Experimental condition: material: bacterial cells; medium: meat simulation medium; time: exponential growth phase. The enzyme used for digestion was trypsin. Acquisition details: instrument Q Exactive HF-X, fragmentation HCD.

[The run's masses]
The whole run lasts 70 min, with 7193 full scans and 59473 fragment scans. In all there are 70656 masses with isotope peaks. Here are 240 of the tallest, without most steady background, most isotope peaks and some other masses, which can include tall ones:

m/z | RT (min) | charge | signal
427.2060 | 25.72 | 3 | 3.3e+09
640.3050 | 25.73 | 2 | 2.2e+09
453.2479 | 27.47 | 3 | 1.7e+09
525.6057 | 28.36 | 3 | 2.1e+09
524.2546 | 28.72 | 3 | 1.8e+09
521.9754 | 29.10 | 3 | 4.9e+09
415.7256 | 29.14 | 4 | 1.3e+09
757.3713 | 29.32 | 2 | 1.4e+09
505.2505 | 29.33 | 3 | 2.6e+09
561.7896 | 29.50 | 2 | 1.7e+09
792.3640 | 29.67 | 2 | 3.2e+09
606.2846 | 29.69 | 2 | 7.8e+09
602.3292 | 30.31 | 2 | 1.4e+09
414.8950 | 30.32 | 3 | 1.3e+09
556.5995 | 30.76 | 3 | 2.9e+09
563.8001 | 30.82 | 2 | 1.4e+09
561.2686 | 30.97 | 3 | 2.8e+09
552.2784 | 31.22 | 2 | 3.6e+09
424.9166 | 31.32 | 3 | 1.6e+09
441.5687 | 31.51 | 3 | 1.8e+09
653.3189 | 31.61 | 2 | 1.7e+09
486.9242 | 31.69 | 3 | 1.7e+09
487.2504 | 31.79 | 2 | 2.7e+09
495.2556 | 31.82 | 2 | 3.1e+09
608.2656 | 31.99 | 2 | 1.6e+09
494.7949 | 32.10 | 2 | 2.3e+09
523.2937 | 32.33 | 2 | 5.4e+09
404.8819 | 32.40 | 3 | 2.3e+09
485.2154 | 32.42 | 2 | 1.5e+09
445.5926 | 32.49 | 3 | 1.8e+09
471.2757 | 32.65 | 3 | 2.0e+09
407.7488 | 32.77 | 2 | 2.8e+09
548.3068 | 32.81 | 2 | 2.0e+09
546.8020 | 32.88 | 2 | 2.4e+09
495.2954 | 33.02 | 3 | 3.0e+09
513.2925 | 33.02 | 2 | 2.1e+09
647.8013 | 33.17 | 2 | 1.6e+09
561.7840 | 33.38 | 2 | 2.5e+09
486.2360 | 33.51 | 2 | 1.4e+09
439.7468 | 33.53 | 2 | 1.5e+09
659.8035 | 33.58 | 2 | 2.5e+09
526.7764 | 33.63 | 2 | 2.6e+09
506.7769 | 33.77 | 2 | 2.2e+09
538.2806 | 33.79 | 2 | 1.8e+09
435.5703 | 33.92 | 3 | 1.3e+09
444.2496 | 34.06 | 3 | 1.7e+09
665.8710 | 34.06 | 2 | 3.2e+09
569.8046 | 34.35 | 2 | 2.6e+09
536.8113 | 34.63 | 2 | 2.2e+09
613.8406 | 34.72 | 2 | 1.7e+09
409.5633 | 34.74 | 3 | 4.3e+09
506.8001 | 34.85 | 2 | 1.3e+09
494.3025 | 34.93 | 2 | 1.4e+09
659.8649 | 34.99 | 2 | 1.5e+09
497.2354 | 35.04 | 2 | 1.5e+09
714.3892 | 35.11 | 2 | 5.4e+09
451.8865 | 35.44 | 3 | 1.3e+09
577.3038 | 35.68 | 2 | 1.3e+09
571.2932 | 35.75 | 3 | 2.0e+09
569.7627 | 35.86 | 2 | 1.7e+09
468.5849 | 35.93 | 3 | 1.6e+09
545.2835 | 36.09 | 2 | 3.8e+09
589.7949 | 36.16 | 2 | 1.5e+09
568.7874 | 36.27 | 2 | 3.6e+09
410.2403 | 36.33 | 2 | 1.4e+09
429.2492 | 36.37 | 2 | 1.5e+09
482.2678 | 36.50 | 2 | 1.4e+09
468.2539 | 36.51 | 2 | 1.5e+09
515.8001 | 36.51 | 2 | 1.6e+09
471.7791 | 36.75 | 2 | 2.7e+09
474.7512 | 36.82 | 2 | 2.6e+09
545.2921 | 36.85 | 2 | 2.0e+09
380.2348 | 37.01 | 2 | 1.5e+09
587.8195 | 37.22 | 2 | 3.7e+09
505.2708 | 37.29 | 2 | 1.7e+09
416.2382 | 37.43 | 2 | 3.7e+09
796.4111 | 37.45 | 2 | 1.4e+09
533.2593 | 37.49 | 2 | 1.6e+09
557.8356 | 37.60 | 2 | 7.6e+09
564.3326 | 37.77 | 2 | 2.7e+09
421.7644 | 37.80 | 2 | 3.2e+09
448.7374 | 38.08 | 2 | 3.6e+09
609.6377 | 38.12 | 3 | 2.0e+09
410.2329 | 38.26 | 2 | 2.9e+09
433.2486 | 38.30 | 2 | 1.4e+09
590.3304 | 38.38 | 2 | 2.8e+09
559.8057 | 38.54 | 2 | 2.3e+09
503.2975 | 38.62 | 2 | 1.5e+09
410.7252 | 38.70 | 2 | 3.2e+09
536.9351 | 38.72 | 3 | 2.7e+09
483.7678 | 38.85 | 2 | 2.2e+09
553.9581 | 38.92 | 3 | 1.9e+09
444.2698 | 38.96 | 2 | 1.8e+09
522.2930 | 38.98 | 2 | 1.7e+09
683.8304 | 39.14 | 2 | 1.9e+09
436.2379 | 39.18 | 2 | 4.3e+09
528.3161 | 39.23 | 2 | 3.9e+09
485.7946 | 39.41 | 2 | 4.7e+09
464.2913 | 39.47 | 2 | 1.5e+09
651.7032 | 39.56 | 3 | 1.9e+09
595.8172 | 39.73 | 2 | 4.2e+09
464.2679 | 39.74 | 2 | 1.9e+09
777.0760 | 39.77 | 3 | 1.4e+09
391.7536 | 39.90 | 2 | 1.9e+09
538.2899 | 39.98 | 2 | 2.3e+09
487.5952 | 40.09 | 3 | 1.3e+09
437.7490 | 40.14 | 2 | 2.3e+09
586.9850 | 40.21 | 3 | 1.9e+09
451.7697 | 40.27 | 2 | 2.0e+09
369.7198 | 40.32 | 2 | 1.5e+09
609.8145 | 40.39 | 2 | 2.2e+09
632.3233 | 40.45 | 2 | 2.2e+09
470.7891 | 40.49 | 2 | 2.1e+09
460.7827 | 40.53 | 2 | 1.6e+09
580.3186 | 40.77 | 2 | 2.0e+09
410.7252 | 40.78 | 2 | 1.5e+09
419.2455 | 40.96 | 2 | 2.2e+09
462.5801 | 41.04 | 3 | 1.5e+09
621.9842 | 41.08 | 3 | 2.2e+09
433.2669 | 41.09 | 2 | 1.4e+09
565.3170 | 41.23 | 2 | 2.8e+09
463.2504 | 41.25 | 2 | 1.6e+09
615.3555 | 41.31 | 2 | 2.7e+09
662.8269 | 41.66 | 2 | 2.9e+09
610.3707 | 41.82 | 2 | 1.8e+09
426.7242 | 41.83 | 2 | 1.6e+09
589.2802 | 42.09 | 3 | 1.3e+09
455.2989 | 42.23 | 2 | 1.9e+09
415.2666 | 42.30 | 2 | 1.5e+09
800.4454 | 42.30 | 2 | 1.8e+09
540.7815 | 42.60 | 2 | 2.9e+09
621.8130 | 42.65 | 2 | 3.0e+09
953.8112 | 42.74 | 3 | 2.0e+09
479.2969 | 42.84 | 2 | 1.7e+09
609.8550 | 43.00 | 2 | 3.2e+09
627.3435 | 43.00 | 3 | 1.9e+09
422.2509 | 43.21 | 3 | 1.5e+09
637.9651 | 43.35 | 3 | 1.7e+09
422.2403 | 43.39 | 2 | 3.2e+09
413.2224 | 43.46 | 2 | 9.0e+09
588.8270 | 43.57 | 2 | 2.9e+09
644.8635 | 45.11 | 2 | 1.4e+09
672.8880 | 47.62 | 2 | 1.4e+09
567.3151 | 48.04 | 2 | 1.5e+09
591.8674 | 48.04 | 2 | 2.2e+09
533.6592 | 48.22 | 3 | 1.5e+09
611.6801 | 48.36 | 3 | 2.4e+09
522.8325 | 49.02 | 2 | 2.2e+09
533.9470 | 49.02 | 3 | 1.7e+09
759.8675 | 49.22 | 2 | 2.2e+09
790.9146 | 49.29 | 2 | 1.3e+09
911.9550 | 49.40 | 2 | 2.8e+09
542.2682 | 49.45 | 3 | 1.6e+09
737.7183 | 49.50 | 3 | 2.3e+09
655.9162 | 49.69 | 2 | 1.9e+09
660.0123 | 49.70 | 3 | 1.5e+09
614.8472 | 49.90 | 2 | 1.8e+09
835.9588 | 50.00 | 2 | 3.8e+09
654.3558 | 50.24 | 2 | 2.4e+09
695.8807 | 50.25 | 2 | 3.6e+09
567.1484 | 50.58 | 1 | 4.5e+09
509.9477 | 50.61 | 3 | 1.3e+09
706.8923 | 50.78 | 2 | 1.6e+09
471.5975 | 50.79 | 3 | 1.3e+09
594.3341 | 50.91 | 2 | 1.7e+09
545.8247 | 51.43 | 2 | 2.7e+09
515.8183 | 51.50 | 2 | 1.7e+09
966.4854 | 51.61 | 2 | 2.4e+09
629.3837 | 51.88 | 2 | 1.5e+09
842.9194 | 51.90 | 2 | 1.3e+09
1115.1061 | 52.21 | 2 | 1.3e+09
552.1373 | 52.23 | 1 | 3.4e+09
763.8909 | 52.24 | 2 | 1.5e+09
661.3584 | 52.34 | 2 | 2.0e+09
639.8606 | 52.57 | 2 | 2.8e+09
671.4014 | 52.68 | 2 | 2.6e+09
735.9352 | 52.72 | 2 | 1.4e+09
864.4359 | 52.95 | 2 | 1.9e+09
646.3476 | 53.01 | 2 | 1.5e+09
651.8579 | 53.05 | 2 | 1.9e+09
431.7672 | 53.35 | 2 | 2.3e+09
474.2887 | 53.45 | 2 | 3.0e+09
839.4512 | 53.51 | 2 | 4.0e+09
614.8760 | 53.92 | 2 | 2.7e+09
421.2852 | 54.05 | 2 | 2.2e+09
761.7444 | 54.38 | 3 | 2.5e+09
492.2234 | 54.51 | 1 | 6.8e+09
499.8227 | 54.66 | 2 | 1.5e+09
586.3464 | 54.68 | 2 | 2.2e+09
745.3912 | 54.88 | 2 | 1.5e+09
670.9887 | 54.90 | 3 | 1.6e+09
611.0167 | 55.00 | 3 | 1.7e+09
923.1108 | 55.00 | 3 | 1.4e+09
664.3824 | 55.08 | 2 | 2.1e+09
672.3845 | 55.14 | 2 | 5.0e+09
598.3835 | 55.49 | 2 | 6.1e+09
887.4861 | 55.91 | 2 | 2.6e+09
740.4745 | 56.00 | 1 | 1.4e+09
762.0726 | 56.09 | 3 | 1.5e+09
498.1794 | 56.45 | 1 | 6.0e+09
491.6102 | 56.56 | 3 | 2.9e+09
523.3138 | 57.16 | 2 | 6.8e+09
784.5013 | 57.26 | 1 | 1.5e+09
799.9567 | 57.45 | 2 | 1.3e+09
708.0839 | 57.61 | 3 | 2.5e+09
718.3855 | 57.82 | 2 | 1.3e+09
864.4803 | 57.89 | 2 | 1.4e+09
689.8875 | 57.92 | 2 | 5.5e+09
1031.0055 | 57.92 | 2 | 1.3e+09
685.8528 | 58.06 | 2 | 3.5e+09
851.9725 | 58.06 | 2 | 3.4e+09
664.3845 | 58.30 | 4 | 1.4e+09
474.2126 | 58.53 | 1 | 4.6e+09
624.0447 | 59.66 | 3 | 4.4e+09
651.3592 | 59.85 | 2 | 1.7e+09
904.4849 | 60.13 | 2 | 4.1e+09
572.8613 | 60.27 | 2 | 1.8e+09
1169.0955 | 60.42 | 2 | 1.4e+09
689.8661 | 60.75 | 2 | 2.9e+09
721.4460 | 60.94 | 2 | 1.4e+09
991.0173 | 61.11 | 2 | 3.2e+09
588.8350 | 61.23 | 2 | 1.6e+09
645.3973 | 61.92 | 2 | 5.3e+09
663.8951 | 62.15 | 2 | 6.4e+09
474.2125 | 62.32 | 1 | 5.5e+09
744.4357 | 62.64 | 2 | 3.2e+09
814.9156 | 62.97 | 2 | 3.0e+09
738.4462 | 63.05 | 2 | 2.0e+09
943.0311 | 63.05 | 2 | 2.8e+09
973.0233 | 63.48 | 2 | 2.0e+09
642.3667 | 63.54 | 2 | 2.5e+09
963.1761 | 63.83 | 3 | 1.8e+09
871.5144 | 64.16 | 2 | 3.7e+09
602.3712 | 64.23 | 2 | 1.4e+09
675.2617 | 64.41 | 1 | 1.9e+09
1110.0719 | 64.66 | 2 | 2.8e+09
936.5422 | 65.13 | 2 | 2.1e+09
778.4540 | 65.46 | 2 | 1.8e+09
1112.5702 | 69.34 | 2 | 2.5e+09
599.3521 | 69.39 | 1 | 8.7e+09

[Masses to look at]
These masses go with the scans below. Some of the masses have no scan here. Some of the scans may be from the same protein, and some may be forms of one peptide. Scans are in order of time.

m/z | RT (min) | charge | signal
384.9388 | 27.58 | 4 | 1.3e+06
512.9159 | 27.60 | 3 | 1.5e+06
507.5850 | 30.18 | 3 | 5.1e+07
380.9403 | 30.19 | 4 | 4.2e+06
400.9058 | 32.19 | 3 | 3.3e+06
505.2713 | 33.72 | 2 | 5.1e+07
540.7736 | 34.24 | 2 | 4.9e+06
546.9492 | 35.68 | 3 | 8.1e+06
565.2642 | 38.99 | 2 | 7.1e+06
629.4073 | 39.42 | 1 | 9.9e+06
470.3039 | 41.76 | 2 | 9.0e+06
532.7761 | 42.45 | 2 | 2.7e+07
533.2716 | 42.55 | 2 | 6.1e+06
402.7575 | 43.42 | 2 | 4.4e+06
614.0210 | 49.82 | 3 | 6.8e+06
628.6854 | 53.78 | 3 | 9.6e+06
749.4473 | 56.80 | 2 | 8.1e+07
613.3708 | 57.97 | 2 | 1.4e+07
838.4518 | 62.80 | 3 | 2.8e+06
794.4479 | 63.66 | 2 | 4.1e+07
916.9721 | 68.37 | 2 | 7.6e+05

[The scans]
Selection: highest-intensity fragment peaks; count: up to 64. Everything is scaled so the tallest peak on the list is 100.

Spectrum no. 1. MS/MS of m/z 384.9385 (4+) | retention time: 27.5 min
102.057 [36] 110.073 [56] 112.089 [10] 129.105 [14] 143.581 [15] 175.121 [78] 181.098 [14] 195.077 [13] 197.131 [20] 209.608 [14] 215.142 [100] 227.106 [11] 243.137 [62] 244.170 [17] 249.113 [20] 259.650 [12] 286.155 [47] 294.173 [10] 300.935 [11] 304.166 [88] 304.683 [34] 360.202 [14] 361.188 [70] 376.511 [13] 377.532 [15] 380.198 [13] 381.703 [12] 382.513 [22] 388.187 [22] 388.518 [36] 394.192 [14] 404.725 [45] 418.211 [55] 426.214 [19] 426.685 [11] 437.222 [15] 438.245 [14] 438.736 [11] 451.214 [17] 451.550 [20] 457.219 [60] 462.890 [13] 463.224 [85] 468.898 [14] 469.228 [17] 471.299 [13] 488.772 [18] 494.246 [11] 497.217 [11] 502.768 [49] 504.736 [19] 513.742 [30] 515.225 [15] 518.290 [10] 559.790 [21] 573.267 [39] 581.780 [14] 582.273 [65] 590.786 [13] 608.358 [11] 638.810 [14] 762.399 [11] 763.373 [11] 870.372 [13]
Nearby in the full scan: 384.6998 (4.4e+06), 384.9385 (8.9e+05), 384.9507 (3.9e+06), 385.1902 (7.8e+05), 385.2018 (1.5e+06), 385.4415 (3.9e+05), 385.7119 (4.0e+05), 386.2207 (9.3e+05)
Annotation:
110.07  imm. H
404.73  y7²⁺
102.06  a1
304.68  y5²⁺
488.77  y9-H2O²⁺
244.17  y2
360.20  y6-H2O²⁺
129.11  y1-H2O
471.30  y4
608.36  y5
Likeliest peptide: EM(ox)HESVAEHLNPK 90%
Protein: UDP-N-acetylmuramoyl-tripeptide--D-alanyl-D-alanine ligase (murF, A0A7Z8G501)

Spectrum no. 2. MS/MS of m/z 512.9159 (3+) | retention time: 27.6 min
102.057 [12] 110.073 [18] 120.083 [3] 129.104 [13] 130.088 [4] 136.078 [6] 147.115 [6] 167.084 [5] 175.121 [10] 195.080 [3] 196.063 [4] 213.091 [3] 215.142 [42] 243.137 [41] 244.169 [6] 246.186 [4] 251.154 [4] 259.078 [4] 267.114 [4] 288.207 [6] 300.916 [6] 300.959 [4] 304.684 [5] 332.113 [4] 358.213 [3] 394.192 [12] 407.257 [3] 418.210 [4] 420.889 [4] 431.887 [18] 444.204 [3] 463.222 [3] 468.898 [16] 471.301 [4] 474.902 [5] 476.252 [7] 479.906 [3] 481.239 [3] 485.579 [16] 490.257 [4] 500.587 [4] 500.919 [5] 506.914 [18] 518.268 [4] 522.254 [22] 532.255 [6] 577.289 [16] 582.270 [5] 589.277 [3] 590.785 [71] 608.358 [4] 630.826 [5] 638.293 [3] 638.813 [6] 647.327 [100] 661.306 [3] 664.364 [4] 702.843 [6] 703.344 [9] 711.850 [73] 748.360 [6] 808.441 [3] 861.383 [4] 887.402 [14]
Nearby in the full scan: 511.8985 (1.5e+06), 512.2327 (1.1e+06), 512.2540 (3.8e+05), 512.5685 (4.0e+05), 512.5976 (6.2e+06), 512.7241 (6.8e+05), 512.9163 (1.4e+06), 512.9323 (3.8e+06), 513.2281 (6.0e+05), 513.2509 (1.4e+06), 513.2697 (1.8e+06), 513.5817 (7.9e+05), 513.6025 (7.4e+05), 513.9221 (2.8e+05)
Same neutral mass as scan 1, in a different charge state and at about the same time. Recurring here: scan 1's y2, y4, y5 and y5²⁺.
Annotation:
110.07  imm. H
506.91  prec-H2O³⁺
129.10  y1-H2O
102.06  a1
244.17  y2
147.12  y1
304.68  y5²⁺
630.83  y11²⁺
471.30  y4
259.08  b2-H2O
420.89  y11³⁺
130.09  y1-NH3
608.36  y5
808.44  y7
358.21  y3
213.09  b2-CH4SO
Likeliest peptide: EM(ox)HESVAEHLNPK 90%
Protein: UDP-N-acetylmuramoyl-tripeptide--D-alanyl-D-alanine ligase (murF, A0A7Z8G501)

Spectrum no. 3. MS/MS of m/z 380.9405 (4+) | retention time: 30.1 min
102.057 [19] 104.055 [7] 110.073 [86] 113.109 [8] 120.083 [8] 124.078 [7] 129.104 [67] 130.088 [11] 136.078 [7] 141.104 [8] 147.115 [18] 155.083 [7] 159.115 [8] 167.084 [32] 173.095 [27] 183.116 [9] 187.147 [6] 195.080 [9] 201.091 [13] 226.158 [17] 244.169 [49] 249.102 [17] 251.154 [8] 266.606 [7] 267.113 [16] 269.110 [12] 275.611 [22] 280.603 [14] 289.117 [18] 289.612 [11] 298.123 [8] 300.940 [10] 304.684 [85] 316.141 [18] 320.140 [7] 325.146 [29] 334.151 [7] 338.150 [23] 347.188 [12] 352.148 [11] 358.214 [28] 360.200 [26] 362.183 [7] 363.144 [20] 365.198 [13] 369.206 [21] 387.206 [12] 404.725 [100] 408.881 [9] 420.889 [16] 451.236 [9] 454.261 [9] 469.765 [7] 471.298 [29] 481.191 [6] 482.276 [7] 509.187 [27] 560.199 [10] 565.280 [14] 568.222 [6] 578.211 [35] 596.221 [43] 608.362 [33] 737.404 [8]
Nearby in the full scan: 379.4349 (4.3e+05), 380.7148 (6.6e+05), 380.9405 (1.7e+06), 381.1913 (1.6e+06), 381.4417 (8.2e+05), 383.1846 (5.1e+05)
Relative to scan 1, this peptide measures about 15.99 Da lighter. Recurring here: scan 1's y2, y4, y5, y5²⁺ and y7²⁺.
Annotation:
404.73  y7²⁺
110.07  imm. H
304.68  y5²⁺
129.10  y1-H2O
244.17  y2
596.22  b5-H2O
608.36  y5
471.30  y4
358.21  y3
509.19  b4-H2O
173.10  int(AE-CO)
360.20  y6-H2O²⁺
338.15  int(AEH)
369.21  y6²⁺
102.06  a1
147.12  y1
226.16  y2-H2O
249.10  int(HE-H2O)
267.11  int(HE)
420.89  y11³⁺
365.20  int(HLN)
201.09  int(AE)
269.11  int(MH)
130.09  y1-NH3
454.26  y8²⁺
451.24  int(AEHL)
737.40  y6
251.15  int(HL)
320.14  int(AEH-H2O)
104.06  imm. M
Likeliest peptide: EMHESVAEHLNPK 99%
Protein: UDP-N-acetylmuramoyl-tripeptide--D-alanyl-D-alanine ligase (murF, A0A7Z8G501)

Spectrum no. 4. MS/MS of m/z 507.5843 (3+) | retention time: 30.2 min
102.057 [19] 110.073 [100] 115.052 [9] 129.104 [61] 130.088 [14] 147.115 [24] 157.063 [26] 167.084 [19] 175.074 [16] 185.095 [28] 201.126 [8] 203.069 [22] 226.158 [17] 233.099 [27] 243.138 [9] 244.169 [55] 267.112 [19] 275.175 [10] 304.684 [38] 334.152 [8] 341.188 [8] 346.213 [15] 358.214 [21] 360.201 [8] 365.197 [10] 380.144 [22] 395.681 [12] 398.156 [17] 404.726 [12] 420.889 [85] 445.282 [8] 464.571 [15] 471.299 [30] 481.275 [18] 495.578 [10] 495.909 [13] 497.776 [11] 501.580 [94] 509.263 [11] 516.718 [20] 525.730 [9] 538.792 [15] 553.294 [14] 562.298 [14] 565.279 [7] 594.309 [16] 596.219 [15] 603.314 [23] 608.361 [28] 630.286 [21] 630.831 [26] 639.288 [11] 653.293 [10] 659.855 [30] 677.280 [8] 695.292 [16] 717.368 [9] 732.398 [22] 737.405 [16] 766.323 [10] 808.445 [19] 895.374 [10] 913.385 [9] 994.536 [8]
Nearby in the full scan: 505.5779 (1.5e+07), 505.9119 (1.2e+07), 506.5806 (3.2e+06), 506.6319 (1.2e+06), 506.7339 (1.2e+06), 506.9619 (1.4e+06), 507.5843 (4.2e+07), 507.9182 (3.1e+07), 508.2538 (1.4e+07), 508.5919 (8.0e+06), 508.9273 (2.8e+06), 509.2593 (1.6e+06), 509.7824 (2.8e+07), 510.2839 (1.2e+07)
The same neutral mass as scan 3, at another charge and at about the same time. Shared peaks include scan 3's y2, y3, y4, y5, y5²⁺, y6, y7²⁺ and y11³⁺.
Annotation:
110.07  imm. H
501.58  prec-H2O³⁺
420.89  y11³⁺
129.10  y1-H2O
244.17  y2
304.68  y5²⁺
471.30  y4
608.36  y5
233.10  a2
630.83  y11²⁺
147.12  y1
380.14  b3-H2O
630.29  b11-H2O²⁺
358.21  y3
516.72  b9-H2O²⁺
808.45  y7
102.06  a1
267.11  int(HE)
398.16  b3
226.16  y2-H2O
737.41  y6
695.29  b6-H2O
596.22  b5-H2O
464.57  y12³⁺
130.09  y1-NH3
553.29  y10-H2O²⁺
562.30  y10²⁺
404.73  y7²⁺
497.78  y9²⁺
639.29  b11²⁺
766.32  b7-H2O
895.37  b8-H2O
365.20  int(HLN)
525.73  b9²⁺
913.39  b8
360.20  y6-H2O²⁺
341.19  y3-NH3
Likeliest peptide: EMHESVAEHLNPK 99%
Protein: UDP-N-acetylmuramoyl-tripeptide--D-alanyl-D-alanine ligase (murF, A0A7Z8G501)

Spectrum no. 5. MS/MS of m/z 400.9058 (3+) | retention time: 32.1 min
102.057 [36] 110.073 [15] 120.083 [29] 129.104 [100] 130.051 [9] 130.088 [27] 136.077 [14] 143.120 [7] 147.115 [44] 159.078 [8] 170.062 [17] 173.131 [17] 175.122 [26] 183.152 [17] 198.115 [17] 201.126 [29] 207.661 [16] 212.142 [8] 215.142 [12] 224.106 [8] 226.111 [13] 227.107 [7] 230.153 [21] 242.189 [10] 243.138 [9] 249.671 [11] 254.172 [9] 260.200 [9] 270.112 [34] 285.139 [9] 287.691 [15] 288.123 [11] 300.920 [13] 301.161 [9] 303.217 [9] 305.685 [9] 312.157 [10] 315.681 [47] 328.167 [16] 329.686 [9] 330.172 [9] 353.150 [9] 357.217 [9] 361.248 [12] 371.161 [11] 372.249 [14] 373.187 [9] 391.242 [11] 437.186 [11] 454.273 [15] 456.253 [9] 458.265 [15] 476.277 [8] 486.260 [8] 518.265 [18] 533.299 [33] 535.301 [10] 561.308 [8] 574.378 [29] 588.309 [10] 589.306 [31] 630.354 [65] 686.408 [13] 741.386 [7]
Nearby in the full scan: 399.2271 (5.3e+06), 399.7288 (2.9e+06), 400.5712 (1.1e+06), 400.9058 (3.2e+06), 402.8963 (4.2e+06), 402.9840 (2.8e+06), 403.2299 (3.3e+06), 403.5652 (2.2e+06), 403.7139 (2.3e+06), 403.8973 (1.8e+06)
Annotation:
129.10  y1-H2O
630.35  y6
315.68  y6²⁺
147.12  y1
102.06  imm. E
270.11  int(PGD)
533.30  y5
130.09  y1-NH3
458.27  y4-H2O
361.25  y3
371.16  int(PGDT)
242.19  b2
312.16  int(TVE-H2O)
535.30  y10-H2O²⁺
330.17  int(TVE)
260.20  y2
476.28  y4
741.39  y7-H2O
Likeliest peptide: IKTVEPGDTLK 99%
Protein: Uncharacterized protein (CKN69_01025, A0A2R7ZZV5)

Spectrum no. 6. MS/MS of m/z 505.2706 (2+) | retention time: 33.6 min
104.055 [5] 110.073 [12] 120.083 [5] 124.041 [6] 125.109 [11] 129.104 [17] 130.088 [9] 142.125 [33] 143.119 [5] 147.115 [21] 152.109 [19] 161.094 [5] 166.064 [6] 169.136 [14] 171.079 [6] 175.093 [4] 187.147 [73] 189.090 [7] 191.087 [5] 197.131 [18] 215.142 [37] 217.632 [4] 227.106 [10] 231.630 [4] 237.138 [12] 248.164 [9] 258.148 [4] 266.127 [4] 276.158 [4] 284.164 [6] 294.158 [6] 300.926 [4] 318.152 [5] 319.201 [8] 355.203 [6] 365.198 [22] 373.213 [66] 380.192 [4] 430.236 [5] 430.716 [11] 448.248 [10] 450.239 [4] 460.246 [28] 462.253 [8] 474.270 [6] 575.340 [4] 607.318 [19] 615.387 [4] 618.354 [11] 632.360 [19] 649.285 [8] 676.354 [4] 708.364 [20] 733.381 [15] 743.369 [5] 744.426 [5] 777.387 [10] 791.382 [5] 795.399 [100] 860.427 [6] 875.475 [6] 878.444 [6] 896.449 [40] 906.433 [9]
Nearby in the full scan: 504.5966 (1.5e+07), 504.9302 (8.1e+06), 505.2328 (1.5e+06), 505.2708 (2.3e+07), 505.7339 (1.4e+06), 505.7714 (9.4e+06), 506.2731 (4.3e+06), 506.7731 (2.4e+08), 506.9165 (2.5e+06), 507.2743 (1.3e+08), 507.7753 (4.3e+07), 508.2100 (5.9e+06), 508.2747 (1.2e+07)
Annotation:
795.40  y7
187.15  a2
373.21  y3
896.45  y8
215.14  b2
460.25  y4
147.12  y1
708.36  y6
607.32  y5
197.13  b2-H2O
129.10  y1-H2O
227.11  int(PE)
777.39  y7-H2O
130.09  y1-NH3
189.09  int(TS)
284.16  b3-H2O
878.44  y8-H2O
355.20  y3-H2O
171.08  int(TS-H2O)
161.09  int(TS-CO)
120.08  imm. F
276.16  y2
258.15  y2-H2O
Likeliest peptide: LTSTFSPEK 99%
Protein: UDP-N-acetylmuramoyl-tripeptide--D-alanyl-D-alanine ligase (murF, A0A7Z8G501)

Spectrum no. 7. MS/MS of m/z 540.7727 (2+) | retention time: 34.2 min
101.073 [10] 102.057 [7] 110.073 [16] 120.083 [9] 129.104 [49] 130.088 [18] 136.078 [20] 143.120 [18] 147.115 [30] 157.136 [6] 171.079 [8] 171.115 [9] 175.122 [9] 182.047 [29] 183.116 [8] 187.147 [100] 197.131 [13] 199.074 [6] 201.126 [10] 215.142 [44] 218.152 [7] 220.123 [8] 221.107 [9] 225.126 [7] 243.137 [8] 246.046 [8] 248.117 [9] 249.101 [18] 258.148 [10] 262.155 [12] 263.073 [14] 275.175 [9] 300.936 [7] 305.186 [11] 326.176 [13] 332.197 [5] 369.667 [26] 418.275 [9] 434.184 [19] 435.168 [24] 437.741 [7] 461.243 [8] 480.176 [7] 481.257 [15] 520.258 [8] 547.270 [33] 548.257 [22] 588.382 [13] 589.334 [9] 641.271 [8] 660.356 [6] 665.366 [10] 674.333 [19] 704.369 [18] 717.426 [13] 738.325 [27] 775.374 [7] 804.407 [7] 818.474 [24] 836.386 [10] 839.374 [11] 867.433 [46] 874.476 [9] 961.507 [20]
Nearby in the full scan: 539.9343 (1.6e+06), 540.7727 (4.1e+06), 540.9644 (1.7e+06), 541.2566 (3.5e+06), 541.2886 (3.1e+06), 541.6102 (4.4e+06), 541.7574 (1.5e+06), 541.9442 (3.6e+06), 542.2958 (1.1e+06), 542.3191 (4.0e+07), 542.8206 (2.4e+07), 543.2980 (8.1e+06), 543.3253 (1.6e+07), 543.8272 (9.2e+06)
Annotation:
129.10  y1-H2O
147.12  y1
818.47  y8
130.09  y1-NH3
263.07  b2
588.38  y6
717.43  y7
305.19  y3
201.13  y2-NH3
418.28  y4
102.06  imm. E
218.15  y2
199.07  b2-CH4SO
Likeliest peptide: DM(ox)TEAVLSAK 90%
Protein: UDP-N-acetylmuramoyl-tripeptide--D-alanyl-D-alanine ligase (murF, A0A7Z8G501)

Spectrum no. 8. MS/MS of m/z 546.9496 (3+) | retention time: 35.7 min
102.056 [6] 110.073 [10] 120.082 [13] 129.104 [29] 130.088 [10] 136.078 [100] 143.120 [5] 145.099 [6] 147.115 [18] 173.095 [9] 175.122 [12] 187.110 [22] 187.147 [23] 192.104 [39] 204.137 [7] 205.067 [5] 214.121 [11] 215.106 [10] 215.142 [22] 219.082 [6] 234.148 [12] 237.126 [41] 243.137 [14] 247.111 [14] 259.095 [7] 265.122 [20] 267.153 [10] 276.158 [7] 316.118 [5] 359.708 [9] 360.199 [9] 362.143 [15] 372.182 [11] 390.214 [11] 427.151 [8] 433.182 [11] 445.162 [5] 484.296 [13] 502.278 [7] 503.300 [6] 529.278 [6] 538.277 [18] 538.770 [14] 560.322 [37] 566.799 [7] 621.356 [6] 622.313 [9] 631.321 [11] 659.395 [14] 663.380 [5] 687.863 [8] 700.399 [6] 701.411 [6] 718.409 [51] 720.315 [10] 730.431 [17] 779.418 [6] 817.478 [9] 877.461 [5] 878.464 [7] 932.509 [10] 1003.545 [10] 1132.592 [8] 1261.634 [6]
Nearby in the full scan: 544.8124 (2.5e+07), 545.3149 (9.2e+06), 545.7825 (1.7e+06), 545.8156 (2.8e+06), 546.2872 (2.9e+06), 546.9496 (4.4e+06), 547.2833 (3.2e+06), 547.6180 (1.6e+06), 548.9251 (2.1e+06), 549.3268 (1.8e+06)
Annotation:
136.08  imm. Y
718.41  y6
237.13  a2
129.10  y1-H2O
187.15  int(TI-CO)
215.14  int(TI)
265.12  b2
147.12  y1
243.14  int(IE)
247.11  b2-H2O
484.30  y4
234.15  y2
631.32  y11²⁺
372.18  int(IEE)
1003.55  y9
110.07  imm. H
932.51  y8
130.09  y1-NH3
359.71  y6²⁺
622.31  y11-H2O²⁺
360.20  b3-H2O
817.48  y7
687.86  y12²⁺
1132.59  y10
566.80  y10²⁺
259.10  int(EE)
502.28  y9²⁺
621.36  y5
700.40  y6-H2O
102.06  imm. E
1261.63  y11
316.12  int(EAD)
445.16  int(EEAD)
Likeliest peptide: YTIEEADVPHHLSK 99%
Protein: Glutamyl-tRNA reductase (hemA, A0A7Z8CY61)
Likely interfering peptide: DVM(ox)AVGISQR, 2+, precursor 546.29. Ions: y1 175.12, b2 215.11, b3 362.14, y3 390.21, b4 433.18, y4 503.30, y5 560.32, y6 659.40, y7 730.43

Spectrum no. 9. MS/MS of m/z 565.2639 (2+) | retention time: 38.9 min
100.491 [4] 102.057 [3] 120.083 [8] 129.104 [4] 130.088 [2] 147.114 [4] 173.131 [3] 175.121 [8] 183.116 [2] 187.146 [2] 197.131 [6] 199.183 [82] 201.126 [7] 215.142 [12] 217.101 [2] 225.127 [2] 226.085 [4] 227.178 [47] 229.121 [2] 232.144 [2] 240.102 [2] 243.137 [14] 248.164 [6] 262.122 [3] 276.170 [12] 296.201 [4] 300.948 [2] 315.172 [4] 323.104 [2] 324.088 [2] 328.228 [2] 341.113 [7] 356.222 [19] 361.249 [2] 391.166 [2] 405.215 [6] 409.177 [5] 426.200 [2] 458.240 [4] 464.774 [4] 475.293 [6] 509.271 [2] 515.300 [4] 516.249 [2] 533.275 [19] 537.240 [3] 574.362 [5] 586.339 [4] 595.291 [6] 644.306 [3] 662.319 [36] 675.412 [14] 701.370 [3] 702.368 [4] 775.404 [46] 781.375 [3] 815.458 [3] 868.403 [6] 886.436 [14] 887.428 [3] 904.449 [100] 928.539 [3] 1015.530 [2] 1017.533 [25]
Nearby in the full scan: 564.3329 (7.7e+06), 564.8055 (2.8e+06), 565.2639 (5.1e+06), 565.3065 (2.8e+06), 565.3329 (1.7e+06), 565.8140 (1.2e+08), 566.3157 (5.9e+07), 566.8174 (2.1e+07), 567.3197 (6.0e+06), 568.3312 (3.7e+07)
Annotation:
120.08  imm. F
175.12  y1
595.29  y4
868.40  y6
262.12  b2
102.06  imm. E
781.38  y5
Likeliest peptide: FNSWYQER 90%
Protein: Glutamyl-tRNA reductase (hemA, A0A7Z8CY61)
Likely interfering peptide: ILEIEQETR, 2+, precursor 565.81. Ions: b2 227.18, y2 276.17, b3 356.22, y3 405.22, y4 533.28, y5 662.32, y6 775.40, y7 904.45, y8 1017.53

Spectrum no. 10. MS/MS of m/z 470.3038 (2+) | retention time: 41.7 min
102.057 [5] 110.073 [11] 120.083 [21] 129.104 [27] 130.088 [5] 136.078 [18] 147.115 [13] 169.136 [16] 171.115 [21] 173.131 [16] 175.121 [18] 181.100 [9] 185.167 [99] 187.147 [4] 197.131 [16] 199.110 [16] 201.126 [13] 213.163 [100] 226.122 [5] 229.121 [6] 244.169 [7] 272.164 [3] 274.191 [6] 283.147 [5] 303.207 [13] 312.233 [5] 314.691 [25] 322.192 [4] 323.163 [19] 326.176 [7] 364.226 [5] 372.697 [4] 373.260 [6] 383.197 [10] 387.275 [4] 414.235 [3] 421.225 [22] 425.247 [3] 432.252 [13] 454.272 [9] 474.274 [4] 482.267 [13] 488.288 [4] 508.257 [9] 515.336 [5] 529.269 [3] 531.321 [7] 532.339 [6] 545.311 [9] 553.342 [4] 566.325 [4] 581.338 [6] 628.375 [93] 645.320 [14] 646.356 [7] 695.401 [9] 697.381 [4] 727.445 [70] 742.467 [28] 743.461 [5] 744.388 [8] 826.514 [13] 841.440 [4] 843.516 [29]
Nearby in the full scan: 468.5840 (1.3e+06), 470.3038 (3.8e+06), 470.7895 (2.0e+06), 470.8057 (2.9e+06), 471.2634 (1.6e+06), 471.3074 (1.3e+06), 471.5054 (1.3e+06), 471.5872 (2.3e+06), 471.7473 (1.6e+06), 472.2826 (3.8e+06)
Annotation:
213.16  b2
185.17  a2
628.38  y6
727.45  y7
129.10  y1-H2O
314.69  y6²⁺
169.14  int(VP-CO)
197.13  int(VP)
826.51  y8
482.27  int(PVEGV)
432.25  y4
303.21  y3
147.12  y1
201.13  int(VE-CO)
383.20  int(PVEG)
326.18  int(PVE)
531.32  y5
229.12  int(VE)
312.23  b3
364.23  y7²⁺
102.06  imm. E
130.09  y1-NH3
425.25  int(VPVE)
Likeliest peptide: IVVPVEGVK 99%
Protein: Glutamyl-tRNA reductase (hemA, A0A7Z8CY61)

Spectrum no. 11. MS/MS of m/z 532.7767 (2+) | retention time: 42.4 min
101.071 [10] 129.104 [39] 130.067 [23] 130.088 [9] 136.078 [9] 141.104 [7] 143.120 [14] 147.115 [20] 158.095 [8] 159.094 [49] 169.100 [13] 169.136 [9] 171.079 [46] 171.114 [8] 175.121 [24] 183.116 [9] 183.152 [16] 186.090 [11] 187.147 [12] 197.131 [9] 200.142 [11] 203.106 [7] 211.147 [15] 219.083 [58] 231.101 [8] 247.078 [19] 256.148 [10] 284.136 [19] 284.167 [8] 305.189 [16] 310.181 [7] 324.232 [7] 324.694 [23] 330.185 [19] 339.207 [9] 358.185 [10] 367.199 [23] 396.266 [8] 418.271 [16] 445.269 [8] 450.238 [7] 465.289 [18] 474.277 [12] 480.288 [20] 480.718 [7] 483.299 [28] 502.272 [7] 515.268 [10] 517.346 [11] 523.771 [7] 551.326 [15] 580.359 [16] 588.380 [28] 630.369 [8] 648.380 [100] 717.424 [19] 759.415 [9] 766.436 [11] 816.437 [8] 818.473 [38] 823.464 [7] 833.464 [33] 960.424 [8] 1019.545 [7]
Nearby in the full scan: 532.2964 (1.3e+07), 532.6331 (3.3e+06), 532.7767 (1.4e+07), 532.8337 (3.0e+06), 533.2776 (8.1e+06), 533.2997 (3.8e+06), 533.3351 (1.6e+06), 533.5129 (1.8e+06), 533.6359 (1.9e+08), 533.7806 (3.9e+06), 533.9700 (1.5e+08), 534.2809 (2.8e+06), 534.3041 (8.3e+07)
Against scan 7, this peptide measures about 15.99 Da lighter. The peaks in common include scan 7's y1, y3, y4, y6, y7 and y8. Shifted by that mass: scan 7's b2 to 247.08.
Annotation:
219.08  a2
129.10  y1-H2O
818.47  y8
588.38  y6
147.12  y1
717.42  y7
247.08  b2
305.19  y3
418.27  y4
517.35  y5
200.14  y2-H2O
130.09  y1-NH3
523.77  prec-H2O²⁺
Likeliest peptide: DMTEAVLSAK 99%
Protein: UDP-N-acetylmuramoyl-tripeptide--D-alanyl-D-alanine ligase (murF, A0A7Z8G501)

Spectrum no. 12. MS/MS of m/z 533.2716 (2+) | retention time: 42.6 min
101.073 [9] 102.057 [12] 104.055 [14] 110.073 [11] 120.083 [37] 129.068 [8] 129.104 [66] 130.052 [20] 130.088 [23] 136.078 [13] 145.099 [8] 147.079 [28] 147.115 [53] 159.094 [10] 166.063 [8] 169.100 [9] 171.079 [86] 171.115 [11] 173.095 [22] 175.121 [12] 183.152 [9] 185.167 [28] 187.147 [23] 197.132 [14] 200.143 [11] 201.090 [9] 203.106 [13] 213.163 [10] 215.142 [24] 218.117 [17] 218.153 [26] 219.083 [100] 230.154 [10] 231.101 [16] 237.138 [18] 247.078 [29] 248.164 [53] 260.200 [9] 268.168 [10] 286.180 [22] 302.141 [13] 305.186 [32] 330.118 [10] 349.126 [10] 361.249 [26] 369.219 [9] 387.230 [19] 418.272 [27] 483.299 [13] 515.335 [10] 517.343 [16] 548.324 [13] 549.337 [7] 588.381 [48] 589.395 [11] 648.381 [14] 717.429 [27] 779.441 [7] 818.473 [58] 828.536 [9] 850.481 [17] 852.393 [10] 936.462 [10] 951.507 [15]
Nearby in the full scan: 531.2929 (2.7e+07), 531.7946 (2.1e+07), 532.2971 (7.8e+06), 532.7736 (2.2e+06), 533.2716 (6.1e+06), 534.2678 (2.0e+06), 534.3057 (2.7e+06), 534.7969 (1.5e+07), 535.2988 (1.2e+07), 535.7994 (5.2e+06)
Annotation:
219.08  a2
129.10  y1-H2O
818.47  y8
147.12  y1
588.38  y6
305.19  y3
247.08  b2
418.27  y4
717.43  y7
218.15  y2
130.09  y1-NH3
286.18  y6-NH3²⁺
517.34  y5
104.06  imm. M
302.14  int(TEA)
102.06  imm. E
200.14  y2-H2O
330.12  b3-H2O
Likeliest peptide: DMTEAVLSAK via the M+1 peak 90%
Protein: UDP-N-acetylmuramoyl-tripeptide--D-alanyl-D-alanine ligase (murF, A0A7Z8G501)

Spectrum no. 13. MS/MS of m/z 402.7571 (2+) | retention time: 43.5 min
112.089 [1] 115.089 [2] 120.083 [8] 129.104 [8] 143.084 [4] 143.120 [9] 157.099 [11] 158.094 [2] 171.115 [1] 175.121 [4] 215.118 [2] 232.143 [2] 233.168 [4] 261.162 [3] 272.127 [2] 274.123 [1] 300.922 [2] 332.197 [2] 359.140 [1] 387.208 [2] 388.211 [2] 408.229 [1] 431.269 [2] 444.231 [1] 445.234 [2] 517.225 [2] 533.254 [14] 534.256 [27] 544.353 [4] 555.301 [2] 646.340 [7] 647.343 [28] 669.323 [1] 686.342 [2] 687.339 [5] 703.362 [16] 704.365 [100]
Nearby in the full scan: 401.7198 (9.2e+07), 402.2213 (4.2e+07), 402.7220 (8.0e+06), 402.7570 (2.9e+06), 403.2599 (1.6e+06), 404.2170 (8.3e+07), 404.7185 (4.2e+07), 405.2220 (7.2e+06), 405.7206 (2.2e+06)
Annotation:
120.08  imm. F
233.17  a2
544.35  y6
261.16  b2
332.20  y4
431.27  y5
Likeliest peptide: FLLVGAGK 90%
Protein: Glutamyl-tRNA reductase (hemA, A0A7Z8CY61)

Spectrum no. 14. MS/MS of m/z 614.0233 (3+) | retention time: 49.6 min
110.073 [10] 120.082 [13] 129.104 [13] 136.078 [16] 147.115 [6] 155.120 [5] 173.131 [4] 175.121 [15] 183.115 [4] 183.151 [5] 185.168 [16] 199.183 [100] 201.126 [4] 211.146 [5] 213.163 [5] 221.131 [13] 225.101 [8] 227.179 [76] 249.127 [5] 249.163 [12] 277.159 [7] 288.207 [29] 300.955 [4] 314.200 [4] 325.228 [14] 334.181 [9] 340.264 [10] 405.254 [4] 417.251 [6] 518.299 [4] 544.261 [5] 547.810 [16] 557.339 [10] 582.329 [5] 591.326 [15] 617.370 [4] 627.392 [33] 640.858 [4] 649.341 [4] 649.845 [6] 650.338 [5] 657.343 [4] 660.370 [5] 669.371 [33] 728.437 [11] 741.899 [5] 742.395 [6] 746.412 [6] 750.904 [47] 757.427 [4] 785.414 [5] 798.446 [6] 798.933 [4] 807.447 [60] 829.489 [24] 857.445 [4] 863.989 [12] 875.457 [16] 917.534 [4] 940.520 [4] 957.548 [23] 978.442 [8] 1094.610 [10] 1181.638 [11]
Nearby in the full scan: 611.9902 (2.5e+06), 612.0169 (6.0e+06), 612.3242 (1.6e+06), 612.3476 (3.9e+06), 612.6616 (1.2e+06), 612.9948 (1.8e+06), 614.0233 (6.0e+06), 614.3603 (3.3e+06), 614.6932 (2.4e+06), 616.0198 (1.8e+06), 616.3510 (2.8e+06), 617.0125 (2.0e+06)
Annotation:
199.18  a2
227.18  b2
807.45  y14²⁺
750.90  y13²⁺
627.39  y5
669.37  y12²⁺
288.21  y2
829.49  y7
957.55  y8
136.08  imm. Y
547.81  y9²⁺
175.12  y1
591.33  y10²⁺
863.99  y15²⁺
249.16  int(LY-CO)
728.44  y6
1181.64  y10
110.07  imm. H
1094.61  y9
340.26  b3
334.18  int(LYG)
225.10  int(SH)
277.16  int(LY)
798.45  y14-H2O²⁺
742.40  y13-NH3²⁺
417.25  y3
183.15  int(PI-CO)
741.90  y13-H2O²⁺
211.15  int(PI)
660.37  y12-H2O²⁺
314.20  y5²⁺
640.86  y11²⁺
940.52  y8-NH3
798.93  y14-NH3²⁺
Likeliest peptide: ILLYGVSHQTTPIEIR 99%
Protein: Glutamyl-tRNA reductase (hemA, A0A7Z8CY61)

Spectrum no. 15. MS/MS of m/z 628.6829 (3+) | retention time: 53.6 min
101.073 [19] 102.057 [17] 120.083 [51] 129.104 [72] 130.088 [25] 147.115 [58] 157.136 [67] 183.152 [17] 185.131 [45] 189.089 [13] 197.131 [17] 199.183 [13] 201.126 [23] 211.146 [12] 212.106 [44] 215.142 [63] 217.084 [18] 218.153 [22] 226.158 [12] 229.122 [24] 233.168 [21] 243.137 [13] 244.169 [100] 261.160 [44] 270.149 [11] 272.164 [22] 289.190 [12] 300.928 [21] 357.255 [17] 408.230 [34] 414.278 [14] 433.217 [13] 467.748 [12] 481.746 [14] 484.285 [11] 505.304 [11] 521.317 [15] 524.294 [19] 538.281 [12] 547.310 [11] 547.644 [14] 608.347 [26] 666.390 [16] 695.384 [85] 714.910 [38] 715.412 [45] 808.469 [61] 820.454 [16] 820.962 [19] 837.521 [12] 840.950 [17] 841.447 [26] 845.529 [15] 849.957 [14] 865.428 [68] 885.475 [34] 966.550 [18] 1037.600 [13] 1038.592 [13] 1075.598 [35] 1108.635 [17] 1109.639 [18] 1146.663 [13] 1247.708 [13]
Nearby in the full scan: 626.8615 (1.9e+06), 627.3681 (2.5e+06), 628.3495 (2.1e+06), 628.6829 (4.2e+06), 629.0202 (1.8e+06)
Annotation:
695.38  y6
129.10  y1-H2O
865.43  b9
157.14  a2
808.47  y7
147.12  y1
120.08  imm. F
185.13  b2
261.16  y2
408.23  y3
885.48  y17²⁺
841.45  y16-NH3²⁺
608.35  y5
130.09  y1-NH3
201.13  int(LS)
101.07  imm. Q
183.15  int(PI-CO)
840.95  y16-H2O²⁺
521.32  y4
481.75  b10²⁺
849.96  y16²⁺
1146.66  y11
433.22  b9²⁺
1247.71  y12
538.28  b11²⁺
211.15  int(PI)
Likeliest peptide: IAQDAHTAGPILSSLFNK via the M+1 peak 99%
Protein: Glutamyl-tRNA reductase (hemA, A0A7Z8CY61)

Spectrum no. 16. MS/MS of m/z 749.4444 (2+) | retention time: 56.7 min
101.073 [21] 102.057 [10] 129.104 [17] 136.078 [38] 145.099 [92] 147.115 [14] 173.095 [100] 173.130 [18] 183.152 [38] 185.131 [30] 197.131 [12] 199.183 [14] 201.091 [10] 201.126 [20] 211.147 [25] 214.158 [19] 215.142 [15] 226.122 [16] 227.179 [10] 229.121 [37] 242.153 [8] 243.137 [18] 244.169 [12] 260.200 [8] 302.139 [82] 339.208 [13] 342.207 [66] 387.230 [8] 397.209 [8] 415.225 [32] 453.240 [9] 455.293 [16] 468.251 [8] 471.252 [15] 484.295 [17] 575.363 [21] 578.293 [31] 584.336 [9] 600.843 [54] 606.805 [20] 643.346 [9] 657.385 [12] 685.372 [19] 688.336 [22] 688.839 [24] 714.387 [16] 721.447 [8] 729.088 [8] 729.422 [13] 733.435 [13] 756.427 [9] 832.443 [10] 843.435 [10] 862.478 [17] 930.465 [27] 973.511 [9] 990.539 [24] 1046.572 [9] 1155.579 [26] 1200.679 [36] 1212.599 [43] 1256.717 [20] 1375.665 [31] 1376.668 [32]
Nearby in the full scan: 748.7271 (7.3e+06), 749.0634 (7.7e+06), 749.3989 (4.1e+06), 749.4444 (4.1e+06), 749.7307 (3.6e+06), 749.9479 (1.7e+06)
Annotation:
600.84  y11²⁺
1200.68  y11
185.13  b2
990.54  y9
575.36  y5
101.07  imm. Q
201.13  y2-NH3
129.10  y1-H2O
862.48  y8
147.12  y1
733.44  y7
657.39  y12²⁺
102.06  imm. E
973.51  y9-NH3
Likeliest peptide: LAIPIQESAPFLAK 90%
Protein: UDP-N-acetylmuramoyl-tripeptide--D-alanyl-D-alanine ligase (murF, A0A7Z8G501)
Likely interfering peptide: TAELIDLIYGPQSETESHLK, 3+, precursor 748.73. Ions: b2 173.10, y2 260.20, b3 302.14, b4 415.23, y4 484.30, y6 714.39, b7 756.43, y7 843.44, y8 930.47, y10 1155.58, y11 1212.60, y12 1375.67

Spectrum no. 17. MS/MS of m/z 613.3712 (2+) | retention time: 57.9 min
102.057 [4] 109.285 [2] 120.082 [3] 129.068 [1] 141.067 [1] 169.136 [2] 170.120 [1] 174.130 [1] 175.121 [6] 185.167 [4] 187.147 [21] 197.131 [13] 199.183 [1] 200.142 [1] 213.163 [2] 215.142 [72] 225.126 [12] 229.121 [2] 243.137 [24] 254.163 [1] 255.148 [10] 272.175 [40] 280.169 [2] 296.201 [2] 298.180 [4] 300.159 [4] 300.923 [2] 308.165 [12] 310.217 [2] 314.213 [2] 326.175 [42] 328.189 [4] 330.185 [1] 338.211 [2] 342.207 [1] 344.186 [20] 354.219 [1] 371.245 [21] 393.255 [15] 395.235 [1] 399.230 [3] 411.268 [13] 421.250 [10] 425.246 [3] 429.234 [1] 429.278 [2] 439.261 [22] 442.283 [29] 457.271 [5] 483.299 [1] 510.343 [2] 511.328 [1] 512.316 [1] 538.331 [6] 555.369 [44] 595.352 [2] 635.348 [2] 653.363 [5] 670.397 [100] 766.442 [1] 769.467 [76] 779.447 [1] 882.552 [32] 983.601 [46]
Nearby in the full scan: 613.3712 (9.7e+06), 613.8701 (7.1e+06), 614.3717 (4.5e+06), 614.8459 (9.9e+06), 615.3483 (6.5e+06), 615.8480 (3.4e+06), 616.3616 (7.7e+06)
Annotation:
670.40  y6
769.47  y7
215.14  a2
983.60  y9
555.37  y5
326.18  b3-H2O
272.18  y2
882.55  y8
442.28  y4
243.14  b2
439.26  b4-H2O
371.25  y3
344.19  b3
197.13  int(VP)
225.13  b2-H2O
255.15  y2-NH3
175.12  y1
538.33  b5-H2O
457.27  b4
653.36  b6-H2O
300.16  int(DLA)
102.06  a1
185.17  int(LV-CO)
328.19  int(LVD)
399.23  int(VDLA)
229.12  int(DL)
314.21  int(TLV)
169.14  int(VP-CO)
213.16  int(LV)
429.28  a4
296.20  int(TLV-H2O)
354.22  y3-NH3
766.44  b7-H2O
254.16  y2-H2O
483.30  y9-H2O²⁺
Likeliest peptide: ELTLVDLAVPR 99%
Protein: Glutamyl-tRNA reductase (hemA, A0A7Z8CY61)

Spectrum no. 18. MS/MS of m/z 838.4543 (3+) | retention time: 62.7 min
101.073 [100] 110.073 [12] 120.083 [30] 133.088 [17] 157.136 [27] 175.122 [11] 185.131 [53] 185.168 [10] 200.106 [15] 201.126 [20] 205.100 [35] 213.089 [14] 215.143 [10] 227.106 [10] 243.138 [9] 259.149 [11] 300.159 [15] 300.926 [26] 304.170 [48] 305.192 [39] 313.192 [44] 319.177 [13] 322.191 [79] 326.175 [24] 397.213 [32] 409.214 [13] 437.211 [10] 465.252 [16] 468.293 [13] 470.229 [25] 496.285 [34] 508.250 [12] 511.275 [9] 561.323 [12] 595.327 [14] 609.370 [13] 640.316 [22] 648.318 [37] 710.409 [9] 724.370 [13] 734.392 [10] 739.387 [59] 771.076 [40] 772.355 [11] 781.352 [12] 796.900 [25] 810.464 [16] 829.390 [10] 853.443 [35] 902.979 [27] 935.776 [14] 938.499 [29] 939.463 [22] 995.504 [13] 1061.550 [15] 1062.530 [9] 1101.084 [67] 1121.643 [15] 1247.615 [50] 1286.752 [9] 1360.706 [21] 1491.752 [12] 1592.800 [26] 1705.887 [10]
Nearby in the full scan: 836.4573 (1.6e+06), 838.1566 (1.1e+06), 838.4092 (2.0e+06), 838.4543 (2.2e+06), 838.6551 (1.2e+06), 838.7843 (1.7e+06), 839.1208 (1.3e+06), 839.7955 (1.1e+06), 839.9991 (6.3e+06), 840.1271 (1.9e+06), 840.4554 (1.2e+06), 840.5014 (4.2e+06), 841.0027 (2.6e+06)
Annotation:
101.07  imm. Q
1101.08  y20²⁺
185.13  b2
1247.62  y11
313.19  b3
853.44  y15²⁺
496.29  int(PDIAV)
397.21  int(PDIA)
938.50  y17²⁺
157.14  a2
902.98  y16²⁺
1592.80  y14
796.90  y14²⁺
326.18  int(PDI)
1360.71  y12
300.16  int(DIA)
1061.55  y9
595.33  y5
319.18  y3
724.37  y6
609.37  int(PDIAVI)
110.07  imm. H
508.25  b5-NH3
1491.75  y13
175.12  y1
1705.89  y15
734.39  y20³⁺
Likeliest peptide: LAQPDIAVITMIGESHIEYLGSR 99%
Protein: UDP-N-acetylmuramoyl-tripeptide--D-alanyl-D-alanine ligase (murF, A0A7Z8G501)

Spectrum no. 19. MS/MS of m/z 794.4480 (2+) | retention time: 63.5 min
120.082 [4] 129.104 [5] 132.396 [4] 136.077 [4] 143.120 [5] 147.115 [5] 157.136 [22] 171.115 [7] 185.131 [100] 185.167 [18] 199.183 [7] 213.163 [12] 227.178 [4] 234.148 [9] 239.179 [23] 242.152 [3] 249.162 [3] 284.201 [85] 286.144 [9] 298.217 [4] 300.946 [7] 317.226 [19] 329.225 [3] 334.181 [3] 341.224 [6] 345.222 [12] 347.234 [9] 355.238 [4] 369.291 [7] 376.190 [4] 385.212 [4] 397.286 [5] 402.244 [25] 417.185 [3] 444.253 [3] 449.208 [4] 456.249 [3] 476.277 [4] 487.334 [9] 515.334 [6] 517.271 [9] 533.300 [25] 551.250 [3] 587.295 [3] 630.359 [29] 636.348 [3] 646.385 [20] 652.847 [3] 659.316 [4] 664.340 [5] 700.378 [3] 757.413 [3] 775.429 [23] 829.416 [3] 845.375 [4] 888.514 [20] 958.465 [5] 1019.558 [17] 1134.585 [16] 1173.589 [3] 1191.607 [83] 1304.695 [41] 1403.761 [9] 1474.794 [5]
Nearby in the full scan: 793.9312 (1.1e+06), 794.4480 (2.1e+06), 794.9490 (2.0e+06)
Annotation:
185.13  b2
284.20  b3
1191.61  y11
1304.70  y12
533.30  y5
775.43  y7
157.14  a2
646.39  y6
888.51  y8
185.17  int(VL-CO)
1019.56  y9
1134.59  y10
213.16  int(VL)
234.15  y2
286.14  int(LGD)
347.23  y3
1403.76  y13
369.29  a4
171.12  int(AV)
341.22  int(AVLG)
147.12  y1
143.12  int(AV-CO)
129.10  y1-H2O
1474.79  y14
397.29  b4
476.28  y4
385.21  int(VLGD)
1173.59  y11-H2O
652.85  y12²⁺
417.19  int(LGDM)
757.41  y7-H2O
700.38  b7
329.23  y3-H2O
Likeliest peptide: IAVLGDMLELGELSK 99%
Protein: UDP-N-acetylmuramoyl-tripeptide--D-alanyl-D-alanine ligase (murF, A0A7Z8G501)

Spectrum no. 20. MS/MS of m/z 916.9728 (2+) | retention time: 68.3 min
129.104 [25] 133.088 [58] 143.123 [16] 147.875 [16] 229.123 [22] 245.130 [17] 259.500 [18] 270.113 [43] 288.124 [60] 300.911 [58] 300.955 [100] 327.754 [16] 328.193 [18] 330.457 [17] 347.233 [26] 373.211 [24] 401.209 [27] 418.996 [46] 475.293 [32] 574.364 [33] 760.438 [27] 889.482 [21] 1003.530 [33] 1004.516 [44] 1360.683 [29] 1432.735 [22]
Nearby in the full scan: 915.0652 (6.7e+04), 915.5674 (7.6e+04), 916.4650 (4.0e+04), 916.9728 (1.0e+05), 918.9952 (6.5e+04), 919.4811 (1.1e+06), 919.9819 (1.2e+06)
Annotation:
288.12  b3
270.11  b3-H2O
574.36  y5
1003.53  y8
475.29  y4
1360.68  y11
401.21  b4
760.44  y6
347.23  y3
129.10  y1-H2O
373.21  a4
889.48  y7
Likeliest peptide: ATDLADELNEWVQSIK via the M+1 peak 99%
Protein: Glutamyl-tRNA reductase (hemA, A0A7Z8CY61)

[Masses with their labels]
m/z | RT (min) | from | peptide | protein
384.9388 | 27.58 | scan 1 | EM(ox)HESVAEHLNPK | murF
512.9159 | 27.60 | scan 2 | EM(ox)HESVAEHLNPK | murF
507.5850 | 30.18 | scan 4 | EMHESVAEHLNPK | murF
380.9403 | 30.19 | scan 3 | EMHESVAEHLNPK | murF
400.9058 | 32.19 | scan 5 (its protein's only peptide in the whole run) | IKTVEPGDTLK | Uncharacterized protein (A0A2R7ZZV5) (rests on one peptide)
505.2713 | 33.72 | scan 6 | LTSTFSPEK | murF
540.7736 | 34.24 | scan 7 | DM(ox)TEAVLSAK | murF
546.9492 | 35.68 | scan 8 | YTIEEADVPHHLSK | hemA
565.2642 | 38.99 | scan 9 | FNSWYQER | hemA
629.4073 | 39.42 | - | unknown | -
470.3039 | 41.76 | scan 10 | IVVPVEGVK | hemA
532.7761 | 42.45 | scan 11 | DMTEAVLSAK | murF
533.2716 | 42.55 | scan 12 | DMTEAVLSAK via the M+1 peak | murF
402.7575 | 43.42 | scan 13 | FLLVGAGK | hemA
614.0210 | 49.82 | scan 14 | ILLYGVSHQTTPIEIR | hemA
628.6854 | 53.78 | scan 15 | IAQDAHTAGPILSSLFNK via the M+1 peak | hemA
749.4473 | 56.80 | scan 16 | LAIPIQESAPFLAK | murF
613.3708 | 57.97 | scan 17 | ELTLVDLAVPR | hemA
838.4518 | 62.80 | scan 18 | LAQPDIAVITMIGESHIEYLGSR | murF
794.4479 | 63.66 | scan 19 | IAVLGDMLELGELSK | murF
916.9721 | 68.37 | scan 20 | ATDLADELNEWVQSIK via the M+1 peak | hemA

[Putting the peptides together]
- Scans 1, 2, 3, 4, 6, 7, 11, 12, 16, 18 and 19: 6 peptides of UDP-N-acetylmuramoyl-tripeptide--D-alanyl-D-alanine ligase (murF, A0A7Z8G501). These scans cover residues 120-129, 177-199, 298-311, 359-386 and 405-413 of its 459 residues.
- Scans 8, 9, 10, 13, 14, 15, 17 and 20: 8 peptides of Glutamyl-tRNA reductase (hemA, A0A7Z8CY61). These scans cover residues 3-18, 21-34, 127-144, 185-192, 219-234, 289-299, 348-355 and 445-453 of its 461 residues.